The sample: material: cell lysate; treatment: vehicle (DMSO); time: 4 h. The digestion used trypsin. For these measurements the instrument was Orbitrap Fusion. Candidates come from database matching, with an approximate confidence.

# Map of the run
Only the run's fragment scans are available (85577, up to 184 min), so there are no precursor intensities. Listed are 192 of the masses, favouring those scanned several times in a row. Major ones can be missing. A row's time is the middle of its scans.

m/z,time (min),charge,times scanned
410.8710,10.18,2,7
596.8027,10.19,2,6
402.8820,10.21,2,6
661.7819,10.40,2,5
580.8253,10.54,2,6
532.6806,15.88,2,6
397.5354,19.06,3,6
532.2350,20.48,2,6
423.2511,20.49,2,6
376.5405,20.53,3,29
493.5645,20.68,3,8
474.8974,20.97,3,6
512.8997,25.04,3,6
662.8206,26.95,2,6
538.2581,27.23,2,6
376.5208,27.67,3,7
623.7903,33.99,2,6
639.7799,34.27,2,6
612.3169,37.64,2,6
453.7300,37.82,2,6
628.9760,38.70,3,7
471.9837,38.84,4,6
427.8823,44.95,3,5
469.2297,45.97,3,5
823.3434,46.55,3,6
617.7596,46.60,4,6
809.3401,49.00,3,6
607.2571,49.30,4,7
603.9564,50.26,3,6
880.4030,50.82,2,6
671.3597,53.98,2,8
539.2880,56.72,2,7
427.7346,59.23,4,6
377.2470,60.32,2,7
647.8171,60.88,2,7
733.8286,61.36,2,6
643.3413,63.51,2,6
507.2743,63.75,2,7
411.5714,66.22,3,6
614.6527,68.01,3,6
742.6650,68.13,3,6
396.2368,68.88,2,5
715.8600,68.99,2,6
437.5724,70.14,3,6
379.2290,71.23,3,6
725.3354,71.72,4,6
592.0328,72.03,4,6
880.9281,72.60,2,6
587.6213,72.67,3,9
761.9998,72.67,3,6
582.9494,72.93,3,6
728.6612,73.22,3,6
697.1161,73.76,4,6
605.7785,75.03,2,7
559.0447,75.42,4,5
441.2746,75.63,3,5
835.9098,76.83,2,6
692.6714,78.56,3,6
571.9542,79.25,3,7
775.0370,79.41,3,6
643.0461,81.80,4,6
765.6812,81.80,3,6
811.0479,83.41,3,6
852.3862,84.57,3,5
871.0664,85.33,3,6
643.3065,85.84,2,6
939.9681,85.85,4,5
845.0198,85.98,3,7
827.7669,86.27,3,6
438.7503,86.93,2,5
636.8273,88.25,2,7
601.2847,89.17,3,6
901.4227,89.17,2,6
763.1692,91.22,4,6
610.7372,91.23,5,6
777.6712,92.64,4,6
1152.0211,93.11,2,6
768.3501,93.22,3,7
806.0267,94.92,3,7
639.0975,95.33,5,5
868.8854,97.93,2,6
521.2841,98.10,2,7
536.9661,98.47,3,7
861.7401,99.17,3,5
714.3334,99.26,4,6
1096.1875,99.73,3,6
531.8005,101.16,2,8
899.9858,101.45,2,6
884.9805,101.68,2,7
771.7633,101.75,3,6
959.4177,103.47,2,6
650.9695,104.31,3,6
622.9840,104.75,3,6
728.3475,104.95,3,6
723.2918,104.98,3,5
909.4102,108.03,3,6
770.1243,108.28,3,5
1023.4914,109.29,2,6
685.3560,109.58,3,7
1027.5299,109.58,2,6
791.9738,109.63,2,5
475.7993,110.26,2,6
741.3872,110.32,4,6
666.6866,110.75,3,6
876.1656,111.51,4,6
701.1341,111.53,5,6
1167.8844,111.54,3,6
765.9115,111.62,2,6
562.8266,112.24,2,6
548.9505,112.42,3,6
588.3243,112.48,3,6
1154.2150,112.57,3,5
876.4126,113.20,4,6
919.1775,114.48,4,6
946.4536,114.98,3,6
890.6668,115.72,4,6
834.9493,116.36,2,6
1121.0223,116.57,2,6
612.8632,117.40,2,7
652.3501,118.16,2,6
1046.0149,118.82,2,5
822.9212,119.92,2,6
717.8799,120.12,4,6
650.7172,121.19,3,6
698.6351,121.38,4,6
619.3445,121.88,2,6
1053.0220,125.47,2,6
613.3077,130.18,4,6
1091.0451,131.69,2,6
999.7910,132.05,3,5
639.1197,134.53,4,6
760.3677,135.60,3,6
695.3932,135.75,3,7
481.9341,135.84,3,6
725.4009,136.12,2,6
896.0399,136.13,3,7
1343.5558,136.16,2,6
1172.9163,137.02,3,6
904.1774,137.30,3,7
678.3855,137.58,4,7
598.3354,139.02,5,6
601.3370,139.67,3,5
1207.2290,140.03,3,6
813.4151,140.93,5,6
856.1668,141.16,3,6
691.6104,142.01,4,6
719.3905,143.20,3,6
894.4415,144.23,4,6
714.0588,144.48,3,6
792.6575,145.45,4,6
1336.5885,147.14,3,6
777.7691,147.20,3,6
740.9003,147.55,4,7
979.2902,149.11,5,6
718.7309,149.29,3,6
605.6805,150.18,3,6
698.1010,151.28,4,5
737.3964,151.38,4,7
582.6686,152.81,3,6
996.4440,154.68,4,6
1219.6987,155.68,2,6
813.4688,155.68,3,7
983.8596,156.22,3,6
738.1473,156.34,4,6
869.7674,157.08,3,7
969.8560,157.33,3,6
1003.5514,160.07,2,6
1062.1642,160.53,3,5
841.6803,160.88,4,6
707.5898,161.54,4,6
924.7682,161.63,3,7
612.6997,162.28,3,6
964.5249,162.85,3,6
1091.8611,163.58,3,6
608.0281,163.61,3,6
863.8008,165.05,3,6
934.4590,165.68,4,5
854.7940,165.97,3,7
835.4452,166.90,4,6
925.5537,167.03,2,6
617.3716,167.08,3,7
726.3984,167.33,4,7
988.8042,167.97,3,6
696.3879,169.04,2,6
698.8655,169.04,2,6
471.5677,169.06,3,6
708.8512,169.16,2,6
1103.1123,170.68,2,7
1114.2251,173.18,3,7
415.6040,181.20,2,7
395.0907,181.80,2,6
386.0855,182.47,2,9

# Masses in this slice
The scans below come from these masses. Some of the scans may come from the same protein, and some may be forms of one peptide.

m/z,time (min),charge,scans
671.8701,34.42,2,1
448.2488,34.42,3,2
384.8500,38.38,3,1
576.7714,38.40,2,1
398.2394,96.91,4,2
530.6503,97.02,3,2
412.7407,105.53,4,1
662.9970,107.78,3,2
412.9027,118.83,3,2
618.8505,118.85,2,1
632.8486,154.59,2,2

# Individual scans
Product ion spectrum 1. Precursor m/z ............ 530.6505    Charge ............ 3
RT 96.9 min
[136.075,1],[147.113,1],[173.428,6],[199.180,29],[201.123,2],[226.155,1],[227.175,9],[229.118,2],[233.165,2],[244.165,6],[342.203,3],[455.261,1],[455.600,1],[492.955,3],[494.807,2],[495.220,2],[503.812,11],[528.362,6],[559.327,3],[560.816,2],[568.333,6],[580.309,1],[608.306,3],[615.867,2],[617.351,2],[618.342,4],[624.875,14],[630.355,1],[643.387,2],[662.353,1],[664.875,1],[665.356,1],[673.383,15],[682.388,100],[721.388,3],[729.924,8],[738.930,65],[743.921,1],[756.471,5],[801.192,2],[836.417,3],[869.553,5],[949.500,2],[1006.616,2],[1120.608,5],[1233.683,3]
Labelled peaks: 147.113: y1 +K, 244.165: y2 +P, 528.362: y4 +RK, 643.387: y5 +D, 756.471: y6 +L, 869.553: y7 +L, 1006.616: y8 +H, 503.812: y8++, 568.333: y9++ +E, 624.875: y10++ +L, 682.388: y11++ +D, 455.261: y11+++, 738.930: y12++ +L, 492.955: y12+++, 227.175: b2 +IL, 342.203: b3 +D, 721.388: b6 +LEH, 226.155: y2-H2O, 494.807: y8-H2O++, 559.327: y9-H2O++, 615.867: y10-H2O++, 673.383: y11-H2O++, 729.924: y12-H2O++, 199.180: a2, 201.123: LD-CO internal, 229.118: LD internal, 495.220: DLEH internal
Shortlist:
1. ILDLEHLLDRKPK - very high

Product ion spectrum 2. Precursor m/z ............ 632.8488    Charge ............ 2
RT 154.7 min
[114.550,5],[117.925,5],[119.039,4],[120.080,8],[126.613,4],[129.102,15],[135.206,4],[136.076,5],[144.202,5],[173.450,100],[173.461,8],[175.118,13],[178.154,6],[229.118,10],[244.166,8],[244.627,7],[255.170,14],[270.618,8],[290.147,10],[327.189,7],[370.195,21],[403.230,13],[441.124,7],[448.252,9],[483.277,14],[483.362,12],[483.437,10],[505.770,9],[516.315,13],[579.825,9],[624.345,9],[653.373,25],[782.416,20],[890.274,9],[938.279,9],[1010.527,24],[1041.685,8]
Labelled peaks: 175.118: y1 +R, 290.147: y2 +D, 403.230: y3 +L, 516.315: y4 +L, 653.373: y5 +H, 327.189: y5++, 782.416: y6 +E, 448.252: y7++ +L, 1010.527: y8 +D, 505.770: y8++, 255.170: b2 +(fo)-IL, 370.195: b3 +D, 483.277: b4 +L, 624.345: precursor-NH3++, 229.118: LD internal
Shortlist:
1. (fo)-ILDLEHLLDR - high

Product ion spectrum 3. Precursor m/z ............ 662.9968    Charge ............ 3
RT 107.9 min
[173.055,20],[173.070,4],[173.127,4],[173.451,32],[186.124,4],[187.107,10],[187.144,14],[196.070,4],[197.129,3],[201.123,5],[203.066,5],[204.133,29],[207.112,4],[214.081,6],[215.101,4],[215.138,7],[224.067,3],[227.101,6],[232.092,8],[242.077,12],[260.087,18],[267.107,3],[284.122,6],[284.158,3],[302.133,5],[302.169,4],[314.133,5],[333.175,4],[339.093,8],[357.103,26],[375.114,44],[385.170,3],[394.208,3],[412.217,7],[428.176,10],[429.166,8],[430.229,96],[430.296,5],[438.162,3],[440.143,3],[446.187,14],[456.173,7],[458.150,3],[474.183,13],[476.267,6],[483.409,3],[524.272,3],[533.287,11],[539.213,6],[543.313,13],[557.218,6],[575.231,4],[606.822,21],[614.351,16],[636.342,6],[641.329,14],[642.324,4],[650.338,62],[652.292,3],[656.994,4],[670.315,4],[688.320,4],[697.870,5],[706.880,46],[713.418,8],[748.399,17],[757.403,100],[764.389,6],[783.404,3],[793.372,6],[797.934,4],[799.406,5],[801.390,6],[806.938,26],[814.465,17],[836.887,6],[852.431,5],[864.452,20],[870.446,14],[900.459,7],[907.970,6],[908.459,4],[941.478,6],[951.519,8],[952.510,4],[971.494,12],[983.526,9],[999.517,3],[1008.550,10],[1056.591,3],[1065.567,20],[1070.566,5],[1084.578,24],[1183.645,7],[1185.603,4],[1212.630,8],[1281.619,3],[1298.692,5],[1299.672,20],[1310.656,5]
Labelled peaks: 204.133: y2 +GK, 333.175: y3 +E, 430.229: y4 +P, 543.313: y5 +L, 614.351: y6 +A, 713.418: y7 +V, 814.465: y8 +T, 951.519: y9 +H, 476.267: y9++, 1008.550: y10 +G, 1065.567: y11 +G, 533.287: y11++, 1212.630: y12 +F, 606.822: y12++, 1299.672: y13 +S, 650.338: y13++, 706.880: y14++ +L, 757.403: y15++ +T, 806.938: y16++ +V, 864.452: y17++ +D, 907.970: y18++ +S, 173.055: b2 +DG, 260.087: b3 +S, 375.114: b4 +D, 474.183: b5 +V, 575.231: b6 +T, 688.320: b7 +L, 186.124: y2-H2O, 187.107: y2-NH3, 412.217: y4-H2O, 641.329: y13-H2O++, 697.870: y14-H2O++, 748.399: y15-H2O++, 797.934: y16-H2O++, 242.077: b3-H2O, 357.103: b4-H2O, 456.173: b5-H2O, 557.218: b6-H2O, 232.092: a3, 446.187: a5, 656.994: precursor-H2O+++, 173.127: VT-CO internal, 187.144: TL-CO internal, 197.129: TL-H2O internal, 201.123: VT internal, 203.066: SD internal, 215.101: DV internal, 215.138: TL internal, 227.101: PE internal, 284.122: PEG internal, 284.158: TLS-H2O internal, 302.133: SDV internal, 302.169: TLS internal
Shortlist:
1. DGSDVTLSFGGHTVALPEGK - very high

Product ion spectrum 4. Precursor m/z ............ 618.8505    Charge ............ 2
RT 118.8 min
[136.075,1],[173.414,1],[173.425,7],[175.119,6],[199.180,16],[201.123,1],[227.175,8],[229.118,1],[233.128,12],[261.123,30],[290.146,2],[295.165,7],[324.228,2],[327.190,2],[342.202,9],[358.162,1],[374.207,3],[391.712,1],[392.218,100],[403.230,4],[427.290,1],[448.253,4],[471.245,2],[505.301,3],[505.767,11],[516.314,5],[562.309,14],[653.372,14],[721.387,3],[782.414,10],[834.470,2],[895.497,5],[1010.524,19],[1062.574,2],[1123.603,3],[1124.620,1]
Compared with scan 2, the neutral mass is about 28.00 Da lighter. The peaks in common include that scan's y3, y4, y5, y5++, y6, y7++, y8 and y8++. Shifted by that mass: scan 2's b2 to 227.175, b3 to 342.202.
Labelled peaks: 175.119: y1 +R, 290.146: y2 +D, 403.230: y3 +L, 516.314: y4 +L, 653.372: y5 +H, 327.190: y5++, 782.414: y6 +E, 391.712: y6++, 895.497: y7 +L, 448.253: y7++, 1010.524: y8 +D, 505.767: y8++, 1123.603: y9 +L, 562.309: y9++, 227.175: b2 +IL, 342.202: b3 +D, 721.387: b6 +LEH, 834.470: b7 +L, 1062.574: b9 +LD, 199.180: a2, 201.123: LD-CO internal, 229.118: LD internal, 358.162: DLE internal, 471.245: LDLE internal
Shortlist:
1. ILDLEHLLDR - very high

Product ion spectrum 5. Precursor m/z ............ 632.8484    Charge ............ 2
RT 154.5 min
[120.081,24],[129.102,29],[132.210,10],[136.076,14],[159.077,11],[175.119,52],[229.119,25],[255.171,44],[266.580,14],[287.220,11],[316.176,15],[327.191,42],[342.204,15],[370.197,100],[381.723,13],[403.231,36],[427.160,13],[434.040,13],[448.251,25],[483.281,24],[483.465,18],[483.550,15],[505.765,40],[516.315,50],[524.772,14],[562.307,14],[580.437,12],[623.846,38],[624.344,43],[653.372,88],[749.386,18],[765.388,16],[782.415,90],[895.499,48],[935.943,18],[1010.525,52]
Same precursor as scan 2 and at about the same time. Shared peaks include that scan's y3, y4, y5, y5++, y6, y7++, y8 and y8++.
Labelled peaks: 175.119: y1 +R, 403.231: y3 +LD, 516.315: y4 +L, 653.372: y5 +H, 327.191: y5++, 782.415: y6 +E, 895.499: y7 +L, 448.251: y7++, 1010.525: y8 +D, 505.765: y8++, 562.307: y9++ +L, 255.171: b2 +(fo)-IL, 370.197: b3 +D, 483.281: b4 +L, 749.386: b6 +EH, 765.388: y6-NH3, 342.204: a3, 623.846: precursor-H2O++, 229.119: LD internal, 624.344: precursor-H2O++ 13C
Shortlist:
1. (fo)-ILDLEHLLDR - high

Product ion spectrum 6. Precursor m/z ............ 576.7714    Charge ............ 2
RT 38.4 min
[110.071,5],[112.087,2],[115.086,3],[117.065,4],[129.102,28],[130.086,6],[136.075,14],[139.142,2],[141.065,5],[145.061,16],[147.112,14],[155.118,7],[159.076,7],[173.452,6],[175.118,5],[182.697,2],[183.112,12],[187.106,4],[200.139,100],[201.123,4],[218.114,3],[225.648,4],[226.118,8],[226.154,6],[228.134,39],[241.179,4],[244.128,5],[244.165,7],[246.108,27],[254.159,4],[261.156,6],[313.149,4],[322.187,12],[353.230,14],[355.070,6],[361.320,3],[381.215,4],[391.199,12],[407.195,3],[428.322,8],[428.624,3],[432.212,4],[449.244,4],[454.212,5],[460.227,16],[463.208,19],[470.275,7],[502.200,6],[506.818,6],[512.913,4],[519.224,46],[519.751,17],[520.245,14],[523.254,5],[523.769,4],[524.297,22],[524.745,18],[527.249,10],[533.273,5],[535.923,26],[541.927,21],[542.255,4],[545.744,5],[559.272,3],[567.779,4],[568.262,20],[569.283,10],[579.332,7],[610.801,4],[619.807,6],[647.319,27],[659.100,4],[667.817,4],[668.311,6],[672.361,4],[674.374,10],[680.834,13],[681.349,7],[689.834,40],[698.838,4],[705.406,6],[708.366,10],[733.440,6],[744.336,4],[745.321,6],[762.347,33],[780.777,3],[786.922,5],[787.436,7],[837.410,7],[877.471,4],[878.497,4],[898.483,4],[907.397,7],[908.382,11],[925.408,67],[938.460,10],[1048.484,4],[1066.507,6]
Labelled peaks: 147.112: y1 +K, 261.156: y2 +N, 519.224: y4 +PC[+58.0055], 647.319: y5 +K, 762.347: y6 +D, 925.408: y7 +Y, 463.208: y7++, 519.751: y8++ +L, 228.134: b2 +NL, 391.199: b3 +Y, 129.102: y1-H2O, 130.086: y1-NH3, 244.128: y2-NH3, 502.200: y4-NH3, 744.336: y6-H2O, 745.321: y6-NH3, 907.397: y7-H2O, 908.382: y7-NH3, 200.139: a2, 568.262: precursor-NH3++, 226.154: KP internal, 407.195: YDK internal, 136.075: imm(Y)
Shortlist:
1. NLYDKPC[+58.0055]NK - high

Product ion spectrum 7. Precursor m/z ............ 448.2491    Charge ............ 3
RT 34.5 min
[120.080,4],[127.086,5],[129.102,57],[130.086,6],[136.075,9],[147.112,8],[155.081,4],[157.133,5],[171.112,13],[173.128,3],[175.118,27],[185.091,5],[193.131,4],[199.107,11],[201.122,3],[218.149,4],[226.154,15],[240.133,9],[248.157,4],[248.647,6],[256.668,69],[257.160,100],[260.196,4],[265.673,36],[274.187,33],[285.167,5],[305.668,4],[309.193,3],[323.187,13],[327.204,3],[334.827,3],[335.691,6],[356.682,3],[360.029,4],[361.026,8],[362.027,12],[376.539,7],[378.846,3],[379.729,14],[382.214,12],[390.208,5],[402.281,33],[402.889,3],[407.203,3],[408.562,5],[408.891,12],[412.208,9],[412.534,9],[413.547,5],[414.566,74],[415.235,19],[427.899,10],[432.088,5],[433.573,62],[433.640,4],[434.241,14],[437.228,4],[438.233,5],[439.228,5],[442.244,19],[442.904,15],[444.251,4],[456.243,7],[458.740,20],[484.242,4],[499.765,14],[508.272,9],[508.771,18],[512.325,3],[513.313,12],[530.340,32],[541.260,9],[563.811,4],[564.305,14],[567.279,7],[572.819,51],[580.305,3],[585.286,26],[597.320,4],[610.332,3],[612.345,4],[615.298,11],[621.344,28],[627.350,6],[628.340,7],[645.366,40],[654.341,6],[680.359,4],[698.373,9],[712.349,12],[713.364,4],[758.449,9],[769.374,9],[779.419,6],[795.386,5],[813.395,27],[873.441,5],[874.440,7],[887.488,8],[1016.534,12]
Labelled peaks: 175.118: y1 +R, 274.187: y2 +V, 402.281: y3 +K, 530.340: y4 +Q, 265.673: y4++, 645.366: y5 +D, 323.187: y5++, 758.449: y6 +I, 379.729: y6++, 887.488: y7 +E, 444.251: y7++, 1016.534: y8 +E, 508.771: y8++, 572.819: y9++ +K, 382.214: y9+++, 621.344: y10++ +P, 414.566: y10+++, 199.107: b2 +TP, 327.204: b3 +K, 456.243: b4 +E, 585.286: b5 +E, 698.373: b6 +I, 813.395: b7 +D, 407.203: b7++, 257.160: y2-NH3, 193.131: y3-NH3++, 512.325: y4-H2O, 513.313: y4-NH3, 627.350: y5-H2O, 628.340: y5-NH3, 499.765: y8-H2O++, 563.811: y9-H2O++, 564.305: y9-NH3++, 612.345: y10-H2O++, 309.193: b3-H2O, 438.233: b4-H2O, 567.279: b5-H2O, 680.359: b6-H2O, 795.386: b7-H2O, 171.112: a2, 442.244: precursor-H2O+++, 226.154: PK internal, 484.242: PKEE internal, 597.320: PKEEI internal, 712.349: PKEEID internal
Shortlist:
1. TPKEEIDQKVR - very high

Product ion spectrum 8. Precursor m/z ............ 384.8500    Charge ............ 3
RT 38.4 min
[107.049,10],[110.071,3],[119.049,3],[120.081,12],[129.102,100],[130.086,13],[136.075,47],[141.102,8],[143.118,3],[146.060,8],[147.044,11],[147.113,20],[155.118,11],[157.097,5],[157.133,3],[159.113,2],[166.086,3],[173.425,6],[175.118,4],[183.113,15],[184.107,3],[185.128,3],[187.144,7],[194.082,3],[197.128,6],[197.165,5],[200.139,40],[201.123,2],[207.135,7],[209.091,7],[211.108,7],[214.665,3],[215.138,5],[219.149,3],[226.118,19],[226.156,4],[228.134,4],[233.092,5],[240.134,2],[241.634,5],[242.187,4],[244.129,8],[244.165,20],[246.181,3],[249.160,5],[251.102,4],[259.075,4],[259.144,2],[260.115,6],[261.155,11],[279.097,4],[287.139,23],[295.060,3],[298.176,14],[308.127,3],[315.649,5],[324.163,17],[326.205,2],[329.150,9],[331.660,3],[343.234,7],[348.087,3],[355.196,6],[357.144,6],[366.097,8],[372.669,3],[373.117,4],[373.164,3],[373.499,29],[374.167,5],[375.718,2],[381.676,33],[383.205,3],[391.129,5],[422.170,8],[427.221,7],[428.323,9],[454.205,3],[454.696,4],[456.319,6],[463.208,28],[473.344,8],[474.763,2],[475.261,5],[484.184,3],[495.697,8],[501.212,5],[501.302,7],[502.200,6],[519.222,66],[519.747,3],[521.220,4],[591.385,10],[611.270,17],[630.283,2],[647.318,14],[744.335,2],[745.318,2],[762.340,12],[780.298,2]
Same neutral mass as scan 6, at another charge and at about the same time. Recurring here: scan 6's b2, y1, y2, y4, y5, y6, y7++ and y8++.
Labelled peaks: 147.113: y1 +K, 261.155: y2 +N, 422.170: y3 +C[+58.0055], 519.222: y4 +P, 260.115: y4++, 647.318: y5 +K, 324.163: y5++, 762.340: y6 +D, 381.676: y6++, 463.208: y7++ +Y, 519.747: y8++ +L, 228.134: b2 +NL, 129.102: y1-H2O, 130.086: y1-NH3, 244.129: y2-NH3, 501.212: y4-H2O, 502.200: y4-NH3, 315.649: y5-NH3++, 744.335: y6-H2O, 745.318: y6-NH3, 372.669: y6-H2O++, 373.164: y6-NH3++, 454.205: y7-H2O++, 454.696: y7-NH3++, 211.108: b2-NH3, 374.167: b3-NH3, 200.139: a2, 373.117: PC[+58.0055]N internal, 136.075: imm(Y)
Shortlist:
1. NLYDKPC[+58.0055]NK - high

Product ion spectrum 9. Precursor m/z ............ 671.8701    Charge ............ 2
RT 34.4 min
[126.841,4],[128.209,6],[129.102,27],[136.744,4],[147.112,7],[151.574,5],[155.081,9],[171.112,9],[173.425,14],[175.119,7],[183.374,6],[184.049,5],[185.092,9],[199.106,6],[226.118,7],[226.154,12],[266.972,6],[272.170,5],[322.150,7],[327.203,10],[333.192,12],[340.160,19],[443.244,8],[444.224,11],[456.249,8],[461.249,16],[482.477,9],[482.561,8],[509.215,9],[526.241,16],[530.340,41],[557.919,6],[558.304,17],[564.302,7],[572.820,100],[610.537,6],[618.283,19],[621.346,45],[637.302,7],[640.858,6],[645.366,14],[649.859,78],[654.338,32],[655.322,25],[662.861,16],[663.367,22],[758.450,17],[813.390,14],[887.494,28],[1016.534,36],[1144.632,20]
The same neutral mass as scan 7, in a different charge state and at about the same time. Recurring here: that scan's y1, y4, y5, y6, y7, y8, y9++ and y10++.
Labelled peaks: 175.119: y1 +R, 530.340: y4 +QKV, 645.366: y5 +D, 758.450: y6 +I, 887.494: y7 +E, 1016.534: y8 +E, 1144.632: y9 +K, 572.820: y9++, 621.346: y10++ +P, 199.106: b2 +TP, 327.203: b3 +K, 456.249: b4 +E, 813.390: b7 +EID, 564.302: y9-NH3++, 171.112: a2, 662.861: precursor-H2O++, 663.367: precursor-NH3++, 226.154: PK internal
Shortlist:
1. TPKEEIDQKVR - very high

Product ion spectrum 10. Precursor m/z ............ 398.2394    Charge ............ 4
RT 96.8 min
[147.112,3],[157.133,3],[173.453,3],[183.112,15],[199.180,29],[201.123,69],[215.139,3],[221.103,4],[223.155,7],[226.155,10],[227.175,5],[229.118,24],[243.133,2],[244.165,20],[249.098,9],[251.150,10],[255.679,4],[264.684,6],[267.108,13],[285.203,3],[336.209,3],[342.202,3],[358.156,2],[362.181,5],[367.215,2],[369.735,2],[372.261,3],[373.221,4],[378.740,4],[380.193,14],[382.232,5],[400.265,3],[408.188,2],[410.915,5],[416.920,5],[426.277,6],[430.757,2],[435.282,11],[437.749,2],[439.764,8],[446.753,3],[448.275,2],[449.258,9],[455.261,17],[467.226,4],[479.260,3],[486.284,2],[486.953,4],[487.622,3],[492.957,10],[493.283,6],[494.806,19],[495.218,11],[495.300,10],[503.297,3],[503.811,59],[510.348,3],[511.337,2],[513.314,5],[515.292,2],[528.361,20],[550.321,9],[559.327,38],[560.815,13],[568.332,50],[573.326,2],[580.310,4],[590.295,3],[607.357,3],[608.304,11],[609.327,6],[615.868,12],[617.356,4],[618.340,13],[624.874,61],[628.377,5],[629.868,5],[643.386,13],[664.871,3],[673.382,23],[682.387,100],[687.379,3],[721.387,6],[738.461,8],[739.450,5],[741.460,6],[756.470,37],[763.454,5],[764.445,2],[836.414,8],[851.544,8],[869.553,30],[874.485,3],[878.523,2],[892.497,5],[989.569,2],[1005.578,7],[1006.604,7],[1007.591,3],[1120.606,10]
Same neutral mass as scan 1, in a different charge state and at about the same time. The peaks in common include scan 1's y6, y7, y8++, y9++, y10++, y11++, y11+++ and y12+++.
Labelled peaks: 147.112: y1 +K, 244.165: y2 +P, 372.261: y3 +K, 528.361: y4 +R, 264.684: y4++, 643.386: y5 +D, 756.470: y6 +L, 378.740: y6++, 869.553: y7 +L, 435.282: y7++, 503.811: y8++ +H, 336.209: y8+++, 568.332: y9++ +E, 624.874: y10++ +L, 416.920: y10+++, 682.387: y11++ +D, 455.261: y11+++, 492.957: y12+++ +L, 227.175: b2 +IL, 342.202: b3 +D, 721.387: b6 +LEH, 226.155: y2-H2O, 510.348: y4-H2O, 511.337: y4-NH3, 738.461: y6-H2O, 739.450: y6-NH3, 369.735: y6-H2O++, 851.544: y7-H2O, 426.277: y7-H2O++, 494.806: y8-H2O++, 495.300: y8-NH3++, 559.327: y9-H2O++, 615.868: y10-H2O++, 673.382: y11-H2O++, 199.180: a2, 201.123: LD-CO internal, 215.139: LE-CO internal, 223.155: HL-CO internal, 229.118: LD internal, 243.133: LE internal, 249.098: EH-H2O internal, 251.150: HL internal, 267.108: EH internal, 285.203: RK internal, 362.181: LEH-H2O internal, 380.193: LEH internal, 479.260: HLLD internal, 495.218: DLEH internal, 513.314: LDRK internal
Shortlist:
1. ILDLEHLLDRKPK - very high

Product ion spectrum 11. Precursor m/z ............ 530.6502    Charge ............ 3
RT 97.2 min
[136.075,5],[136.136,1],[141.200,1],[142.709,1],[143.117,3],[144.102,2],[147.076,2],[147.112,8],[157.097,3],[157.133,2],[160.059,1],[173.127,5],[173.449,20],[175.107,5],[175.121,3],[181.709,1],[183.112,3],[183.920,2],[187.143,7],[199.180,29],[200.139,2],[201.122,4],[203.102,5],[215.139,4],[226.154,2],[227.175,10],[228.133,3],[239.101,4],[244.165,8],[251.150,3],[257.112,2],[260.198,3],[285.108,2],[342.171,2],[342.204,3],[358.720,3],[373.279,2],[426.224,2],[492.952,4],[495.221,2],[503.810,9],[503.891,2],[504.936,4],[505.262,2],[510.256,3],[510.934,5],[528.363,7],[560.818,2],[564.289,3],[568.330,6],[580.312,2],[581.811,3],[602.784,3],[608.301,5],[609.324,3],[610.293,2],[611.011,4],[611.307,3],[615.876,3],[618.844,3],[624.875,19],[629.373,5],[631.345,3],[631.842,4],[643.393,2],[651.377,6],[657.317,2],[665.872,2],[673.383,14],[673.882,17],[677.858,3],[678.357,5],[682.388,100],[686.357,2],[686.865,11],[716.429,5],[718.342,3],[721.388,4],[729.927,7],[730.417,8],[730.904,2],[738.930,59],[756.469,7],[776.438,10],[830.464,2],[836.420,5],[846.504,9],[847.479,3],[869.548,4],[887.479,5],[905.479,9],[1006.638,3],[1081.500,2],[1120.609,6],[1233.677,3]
The same neutral mass as scan 10, in a different charge state and at about the same time. The peaks in common include that scan's y5, y6, y7, y8++, y9++, y10++, y11++ and y12+++.
Labelled peaks: 147.112: y1 +K, 244.165: y2 +P, 528.363: y4 +RK, 643.393: y5 +D, 756.469: y6 +L, 869.548: y7 +L, 503.810: y8++ +H, 568.330: y9++ +E, 624.875: y10++ +L, 682.388: y11++ +D, 738.930: y12++ +L, 492.952: y12+++, 227.175: b2 +IL, 342.204: b3 +D, 721.388: b6 +LEH, 673.882: b11++, 226.154: y2-H2O, 615.876: y10-H2O++, 673.383: y11-H2O++, 729.927: y12-H2O++, 730.417: y12-NH3++, 199.180: a2, 251.150: HL internal, 495.221: DLEH internal
Shortlist:
1. ILDLEHLLDRKPK - very high

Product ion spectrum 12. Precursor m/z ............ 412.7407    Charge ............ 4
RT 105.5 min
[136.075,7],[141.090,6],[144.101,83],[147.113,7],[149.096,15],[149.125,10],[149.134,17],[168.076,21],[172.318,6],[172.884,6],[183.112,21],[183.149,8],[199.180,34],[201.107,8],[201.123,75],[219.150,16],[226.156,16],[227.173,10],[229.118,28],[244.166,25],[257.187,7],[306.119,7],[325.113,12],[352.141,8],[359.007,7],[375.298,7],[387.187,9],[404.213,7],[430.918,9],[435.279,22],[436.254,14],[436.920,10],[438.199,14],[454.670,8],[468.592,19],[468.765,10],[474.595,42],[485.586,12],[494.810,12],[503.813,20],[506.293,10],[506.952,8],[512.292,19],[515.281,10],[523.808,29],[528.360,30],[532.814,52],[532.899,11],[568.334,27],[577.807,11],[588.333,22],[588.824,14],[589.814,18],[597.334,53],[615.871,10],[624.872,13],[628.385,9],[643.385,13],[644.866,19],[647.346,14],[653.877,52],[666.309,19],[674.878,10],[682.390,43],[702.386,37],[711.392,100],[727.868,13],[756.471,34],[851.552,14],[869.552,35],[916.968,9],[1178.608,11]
Labelled peaks: none made
Shortlist: not identified

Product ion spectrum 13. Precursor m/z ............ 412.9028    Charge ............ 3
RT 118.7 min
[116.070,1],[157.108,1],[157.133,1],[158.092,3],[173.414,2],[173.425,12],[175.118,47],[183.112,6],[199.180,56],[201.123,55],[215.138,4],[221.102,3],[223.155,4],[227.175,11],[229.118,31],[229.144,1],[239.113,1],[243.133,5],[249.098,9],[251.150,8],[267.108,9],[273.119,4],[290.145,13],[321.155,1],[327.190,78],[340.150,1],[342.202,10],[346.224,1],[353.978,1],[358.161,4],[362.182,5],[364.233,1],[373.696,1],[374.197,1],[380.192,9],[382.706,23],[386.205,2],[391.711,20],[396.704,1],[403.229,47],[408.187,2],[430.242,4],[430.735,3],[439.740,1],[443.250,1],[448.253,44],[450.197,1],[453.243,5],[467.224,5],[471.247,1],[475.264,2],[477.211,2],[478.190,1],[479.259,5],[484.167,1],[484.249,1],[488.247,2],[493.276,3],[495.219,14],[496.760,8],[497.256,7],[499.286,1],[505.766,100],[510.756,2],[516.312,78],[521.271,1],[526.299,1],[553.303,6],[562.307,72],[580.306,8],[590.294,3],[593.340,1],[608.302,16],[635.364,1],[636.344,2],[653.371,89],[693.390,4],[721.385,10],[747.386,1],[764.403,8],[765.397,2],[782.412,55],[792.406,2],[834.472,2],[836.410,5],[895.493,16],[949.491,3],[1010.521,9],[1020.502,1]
The same neutral mass as scan 4, in a different charge state and at about the same time. The peaks in common include scan 4's y5++, y6, y6++, y7, y7++, y8, y8++ and y9++.
Labelled peaks: 175.118: y1 +R, 290.145: y2 +D, 403.229: y3 +L, 516.312: y4 +L, 653.371: y5 +H, 327.190: y5++, 782.412: y6 +E, 391.711: y6++, 895.493: y7 +L, 448.253: y7++, 1010.521: y8 +D, 505.766: y8++, 562.307: y9++ +L, 227.175: b2 +IL, 342.202: b3 +D, 721.385: b6 +LEH, 834.472: b7 +L, 157.108: y1-H2O, 158.092: y1-NH3, 273.119: y2-NH3, 386.205: y3-NH3, 499.286: y4-NH3, 635.364: y5-H2O, 636.344: y5-NH3, 764.403: y6-H2O, 382.706: y6-H2O++, 439.740: y7-NH3++, 496.760: y8-H2O++, 497.256: y8-NH3++, 553.303: y9-H2O++, 199.180: a2, 693.390: a6, 201.123: LD-CO internal, 215.138: LE-CO internal, 223.155: HL-CO internal, 229.118: LD internal, 239.113: EH-CO internal, 243.133: LE internal, 249.098: EH-H2O internal, 251.150: HL internal, 267.108: EH internal, 340.150: DLE-H2O internal, 358.161: DLE internal, 362.182: LEH-H2O internal, 364.233: HLL internal, 380.192: LEH internal, 471.247: LDLE internal, 479.259: HLLD internal, 493.276: LEHL internal, 495.219: DLEH internal
Shortlist:
1. ILDLEHLLDR - very high

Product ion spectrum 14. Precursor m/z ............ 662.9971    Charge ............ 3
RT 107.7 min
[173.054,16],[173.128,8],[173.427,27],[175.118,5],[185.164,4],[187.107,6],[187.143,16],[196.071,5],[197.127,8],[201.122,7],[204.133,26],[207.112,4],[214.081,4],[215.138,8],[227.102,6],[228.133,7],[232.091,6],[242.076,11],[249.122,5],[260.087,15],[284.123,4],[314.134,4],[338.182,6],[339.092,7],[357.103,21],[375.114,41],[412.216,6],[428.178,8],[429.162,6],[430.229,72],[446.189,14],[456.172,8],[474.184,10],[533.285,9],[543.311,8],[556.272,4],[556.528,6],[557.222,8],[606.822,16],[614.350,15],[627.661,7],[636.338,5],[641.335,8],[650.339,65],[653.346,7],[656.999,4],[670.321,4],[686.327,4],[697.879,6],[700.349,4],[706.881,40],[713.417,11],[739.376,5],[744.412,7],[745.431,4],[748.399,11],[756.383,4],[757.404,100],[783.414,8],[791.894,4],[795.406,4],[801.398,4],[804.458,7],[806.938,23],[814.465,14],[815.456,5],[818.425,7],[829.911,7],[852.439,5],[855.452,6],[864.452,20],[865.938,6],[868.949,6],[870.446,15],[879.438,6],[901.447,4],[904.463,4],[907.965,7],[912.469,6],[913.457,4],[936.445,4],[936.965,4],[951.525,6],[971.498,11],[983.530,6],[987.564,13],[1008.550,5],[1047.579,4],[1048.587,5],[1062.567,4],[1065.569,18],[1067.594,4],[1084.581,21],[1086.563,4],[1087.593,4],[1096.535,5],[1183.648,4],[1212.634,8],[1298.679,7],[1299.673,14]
Same precursor as scan 3 and at about the same time. The peaks in common include scan 3's y12++, y13, y13++, y14++, y15++, y16++, y17++ and y18++.
Labelled peaks: 204.133: y2 +GK, 430.229: y4 +PE, 543.311: y5 +L, 614.350: y6 +A, 713.417: y7 +V, 814.465: y8 +T, 951.525: y9 +H, 1008.550: y10 +G, 1065.569: y11 +G, 533.285: y11++, 1212.634: y12 +F, 606.822: y12++, 1299.673: y13 +S, 650.339: y13++, 706.881: y14++ +L, 757.404: y15++ +T, 806.938: y16++ +V, 864.452: y17++ +D, 907.965: y18++ +S, 173.054: b2 +DG, 260.087: b3 +S, 375.114: b4 +D, 474.184: b5 +V, 187.107: y2-NH3, 412.216: y4-H2O, 641.335: y13-H2O++, 697.879: y14-H2O++, 748.399: y15-H2O++, 855.452: y17-H2O++, 242.076: b3-H2O, 357.103: b4-H2O, 456.172: b5-H2O, 557.222: b6-H2O, 232.091: a3, 446.189: a5, 656.999: precursor-H2O+++, 173.128: VT-CO internal, 187.143: TL-CO internal, 197.127: TL-H2O internal, 201.122: VT internal, 215.138: TL internal, 227.102: PE internal, 284.123: PEG internal, 338.182: HTV internal
Shortlist:
1. DGSDVTLSFGGHTVALPEGK - very high

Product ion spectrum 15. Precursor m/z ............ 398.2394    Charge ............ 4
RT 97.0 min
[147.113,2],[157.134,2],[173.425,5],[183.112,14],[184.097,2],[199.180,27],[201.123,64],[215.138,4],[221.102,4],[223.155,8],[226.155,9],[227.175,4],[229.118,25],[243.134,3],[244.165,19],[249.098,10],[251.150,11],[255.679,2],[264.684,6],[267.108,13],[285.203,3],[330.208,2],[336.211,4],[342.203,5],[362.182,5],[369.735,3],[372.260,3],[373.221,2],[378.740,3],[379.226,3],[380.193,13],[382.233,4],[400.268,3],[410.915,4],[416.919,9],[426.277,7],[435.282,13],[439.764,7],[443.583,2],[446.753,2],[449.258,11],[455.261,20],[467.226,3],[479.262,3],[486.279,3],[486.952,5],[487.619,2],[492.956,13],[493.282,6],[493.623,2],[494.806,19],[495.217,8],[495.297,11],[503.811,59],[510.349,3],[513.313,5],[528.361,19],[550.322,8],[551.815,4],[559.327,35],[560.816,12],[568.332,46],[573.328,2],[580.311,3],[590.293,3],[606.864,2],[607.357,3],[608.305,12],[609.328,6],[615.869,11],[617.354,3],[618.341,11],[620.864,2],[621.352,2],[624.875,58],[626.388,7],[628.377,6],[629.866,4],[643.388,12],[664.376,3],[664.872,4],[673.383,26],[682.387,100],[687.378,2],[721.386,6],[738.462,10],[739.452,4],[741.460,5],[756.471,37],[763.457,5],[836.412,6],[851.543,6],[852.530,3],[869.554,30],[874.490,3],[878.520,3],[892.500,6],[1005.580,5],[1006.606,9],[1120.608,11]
The same precursor as scan 10 and at about the same time. Shared peaks include scan 10's y8++, y8+++, y9++, y10++, y10+++, y11++, y11+++ and y12+++.
Labelled peaks: 147.113: y1 +K, 244.165: y2 +P, 372.260: y3 +K, 528.361: y4 +R, 264.684: y4++, 643.388: y5 +D, 756.471: y6 +L, 378.740: y6++, 869.554: y7 +L, 435.282: y7++, 1006.606: y8 +H, 503.811: y8++, 336.211: y8+++, 568.332: y9++ +E, 379.226: y9+++, 624.875: y10++ +L, 416.919: y10+++, 682.387: y11++ +D, 455.261: y11+++, 492.956: y12+++ +L, 227.175: b2 +IL, 342.203: b3 +D, 721.386: b6 +LEH, 226.155: y2-H2O, 510.349: y4-H2O, 738.462: y6-H2O, 739.452: y6-NH3, 369.735: y6-H2O++, 851.543: y7-H2O, 852.530: y7-NH3, 426.277: y7-H2O++, 494.806: y8-H2O++, 495.297: y8-NH3++, 559.327: y9-H2O++, 615.869: y10-H2O++, 673.383: y11-H2O++, 199.180: a2, 201.123: LD-CO internal, 215.138: LE-CO internal, 223.155: HL-CO internal, 229.118: LD internal, 243.134: LE internal, 249.098: EH-H2O internal, 251.150: HL internal, 267.108: EH internal, 285.203: RK internal, 362.182: LEH-H2O internal, 380.193: LEH internal, 479.262: HLLD internal, 495.217: DLEH internal, 513.313: LDRK internal
Shortlist:
1. ILDLEHLLDRKPK - very high

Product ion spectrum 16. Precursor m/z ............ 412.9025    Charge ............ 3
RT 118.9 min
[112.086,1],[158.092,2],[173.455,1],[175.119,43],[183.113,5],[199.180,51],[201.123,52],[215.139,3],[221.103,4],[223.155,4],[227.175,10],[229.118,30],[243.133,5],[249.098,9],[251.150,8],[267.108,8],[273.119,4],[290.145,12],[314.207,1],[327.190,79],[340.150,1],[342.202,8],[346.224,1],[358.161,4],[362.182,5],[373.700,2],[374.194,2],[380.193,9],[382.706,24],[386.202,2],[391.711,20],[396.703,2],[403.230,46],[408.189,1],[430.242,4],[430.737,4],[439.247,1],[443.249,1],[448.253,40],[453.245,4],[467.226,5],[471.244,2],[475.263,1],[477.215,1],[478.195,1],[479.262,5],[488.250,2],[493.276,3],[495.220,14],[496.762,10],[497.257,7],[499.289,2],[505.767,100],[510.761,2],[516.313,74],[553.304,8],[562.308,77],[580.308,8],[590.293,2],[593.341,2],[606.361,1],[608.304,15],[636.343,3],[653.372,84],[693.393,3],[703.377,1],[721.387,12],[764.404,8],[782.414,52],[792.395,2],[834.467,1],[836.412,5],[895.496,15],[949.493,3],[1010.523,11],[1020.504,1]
Same neutral mass as scan 4, in a different charge state and at about the same time. Shared peaks include that scan's y5++, y6, y6++, y7, y7++, y8, y8++ and y9++.
Labelled peaks: 175.119: y1 +R, 290.145: y2 +D, 403.230: y3 +L, 516.313: y4 +L, 653.372: y5 +H, 327.190: y5++, 782.414: y6 +E, 391.711: y6++, 895.496: y7 +L, 448.253: y7++, 1010.523: y8 +D, 505.767: y8++, 562.308: y9++ +L, 227.175: b2 +IL, 342.202: b3 +D, 721.387: b6 +LEH, 834.467: b7 +L, 158.092: y1-NH3, 273.119: y2-NH3, 386.202: y3-NH3, 499.289: y4-NH3, 636.343: y5-NH3, 764.404: y6-H2O, 382.706: y6-H2O++, 439.247: y7-H2O++, 496.762: y8-H2O++, 497.257: y8-NH3++, 553.304: y9-H2O++, 703.377: b6-H2O, 199.180: a2, 314.207: a3, 693.393: a6, 201.123: LD-CO internal, 215.139: LE-CO internal, 223.155: HL-CO internal, 229.118: LD internal, 243.133: LE internal, 249.098: EH-H2O internal, 251.150: HL internal, 267.108: EH internal, 340.150: DLE-H2O internal, 358.161: DLE internal, 362.182: LEH-H2O internal, 380.193: LEH internal, 471.244: LDLE internal, 479.262: HLLD internal, 493.276: LEHL internal, 495.220: DLEH internal, 112.086: imm(R-NH3)
Shortlist:
1. ILDLEHLLDR - very high

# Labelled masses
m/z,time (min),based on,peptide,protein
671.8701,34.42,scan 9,TPKEEIDQKVR,ugpC
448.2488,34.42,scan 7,TPKEEIDQKVR,ugpC
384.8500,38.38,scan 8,NLYDKPC[+58.0055]NK,ugpC
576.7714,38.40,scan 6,NLYDKPC[+58.0055]NK,ugpC
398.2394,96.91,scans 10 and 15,ILDLEHLLDRKPK,ugpC
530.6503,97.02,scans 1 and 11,ILDLEHLLDRKPK,ugpC
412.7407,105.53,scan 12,no label,-
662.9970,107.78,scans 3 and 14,DGSDVTLSFGGHTVALPEGK,ugpC
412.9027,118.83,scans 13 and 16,ILDLEHLLDR,ugpC
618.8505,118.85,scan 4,ILDLEHLLDR,ugpC
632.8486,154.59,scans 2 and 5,(fo)-ILDLEHLLDR,ugpC

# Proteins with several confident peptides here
- Scans 1, 2, 3, 4, 5, 6, 7, 8, 9, 10, 11, 13, 14, 15 and 16: 5 peptides of Sn-glycerol-3-phosphate ABC transporter ATP-binding protein UgpC (ugpC, A0ABV1D996, Enterocloster hominis). These scans cover residues 106-116, 121-133, 221-229 and 250-269 of its 370 residues.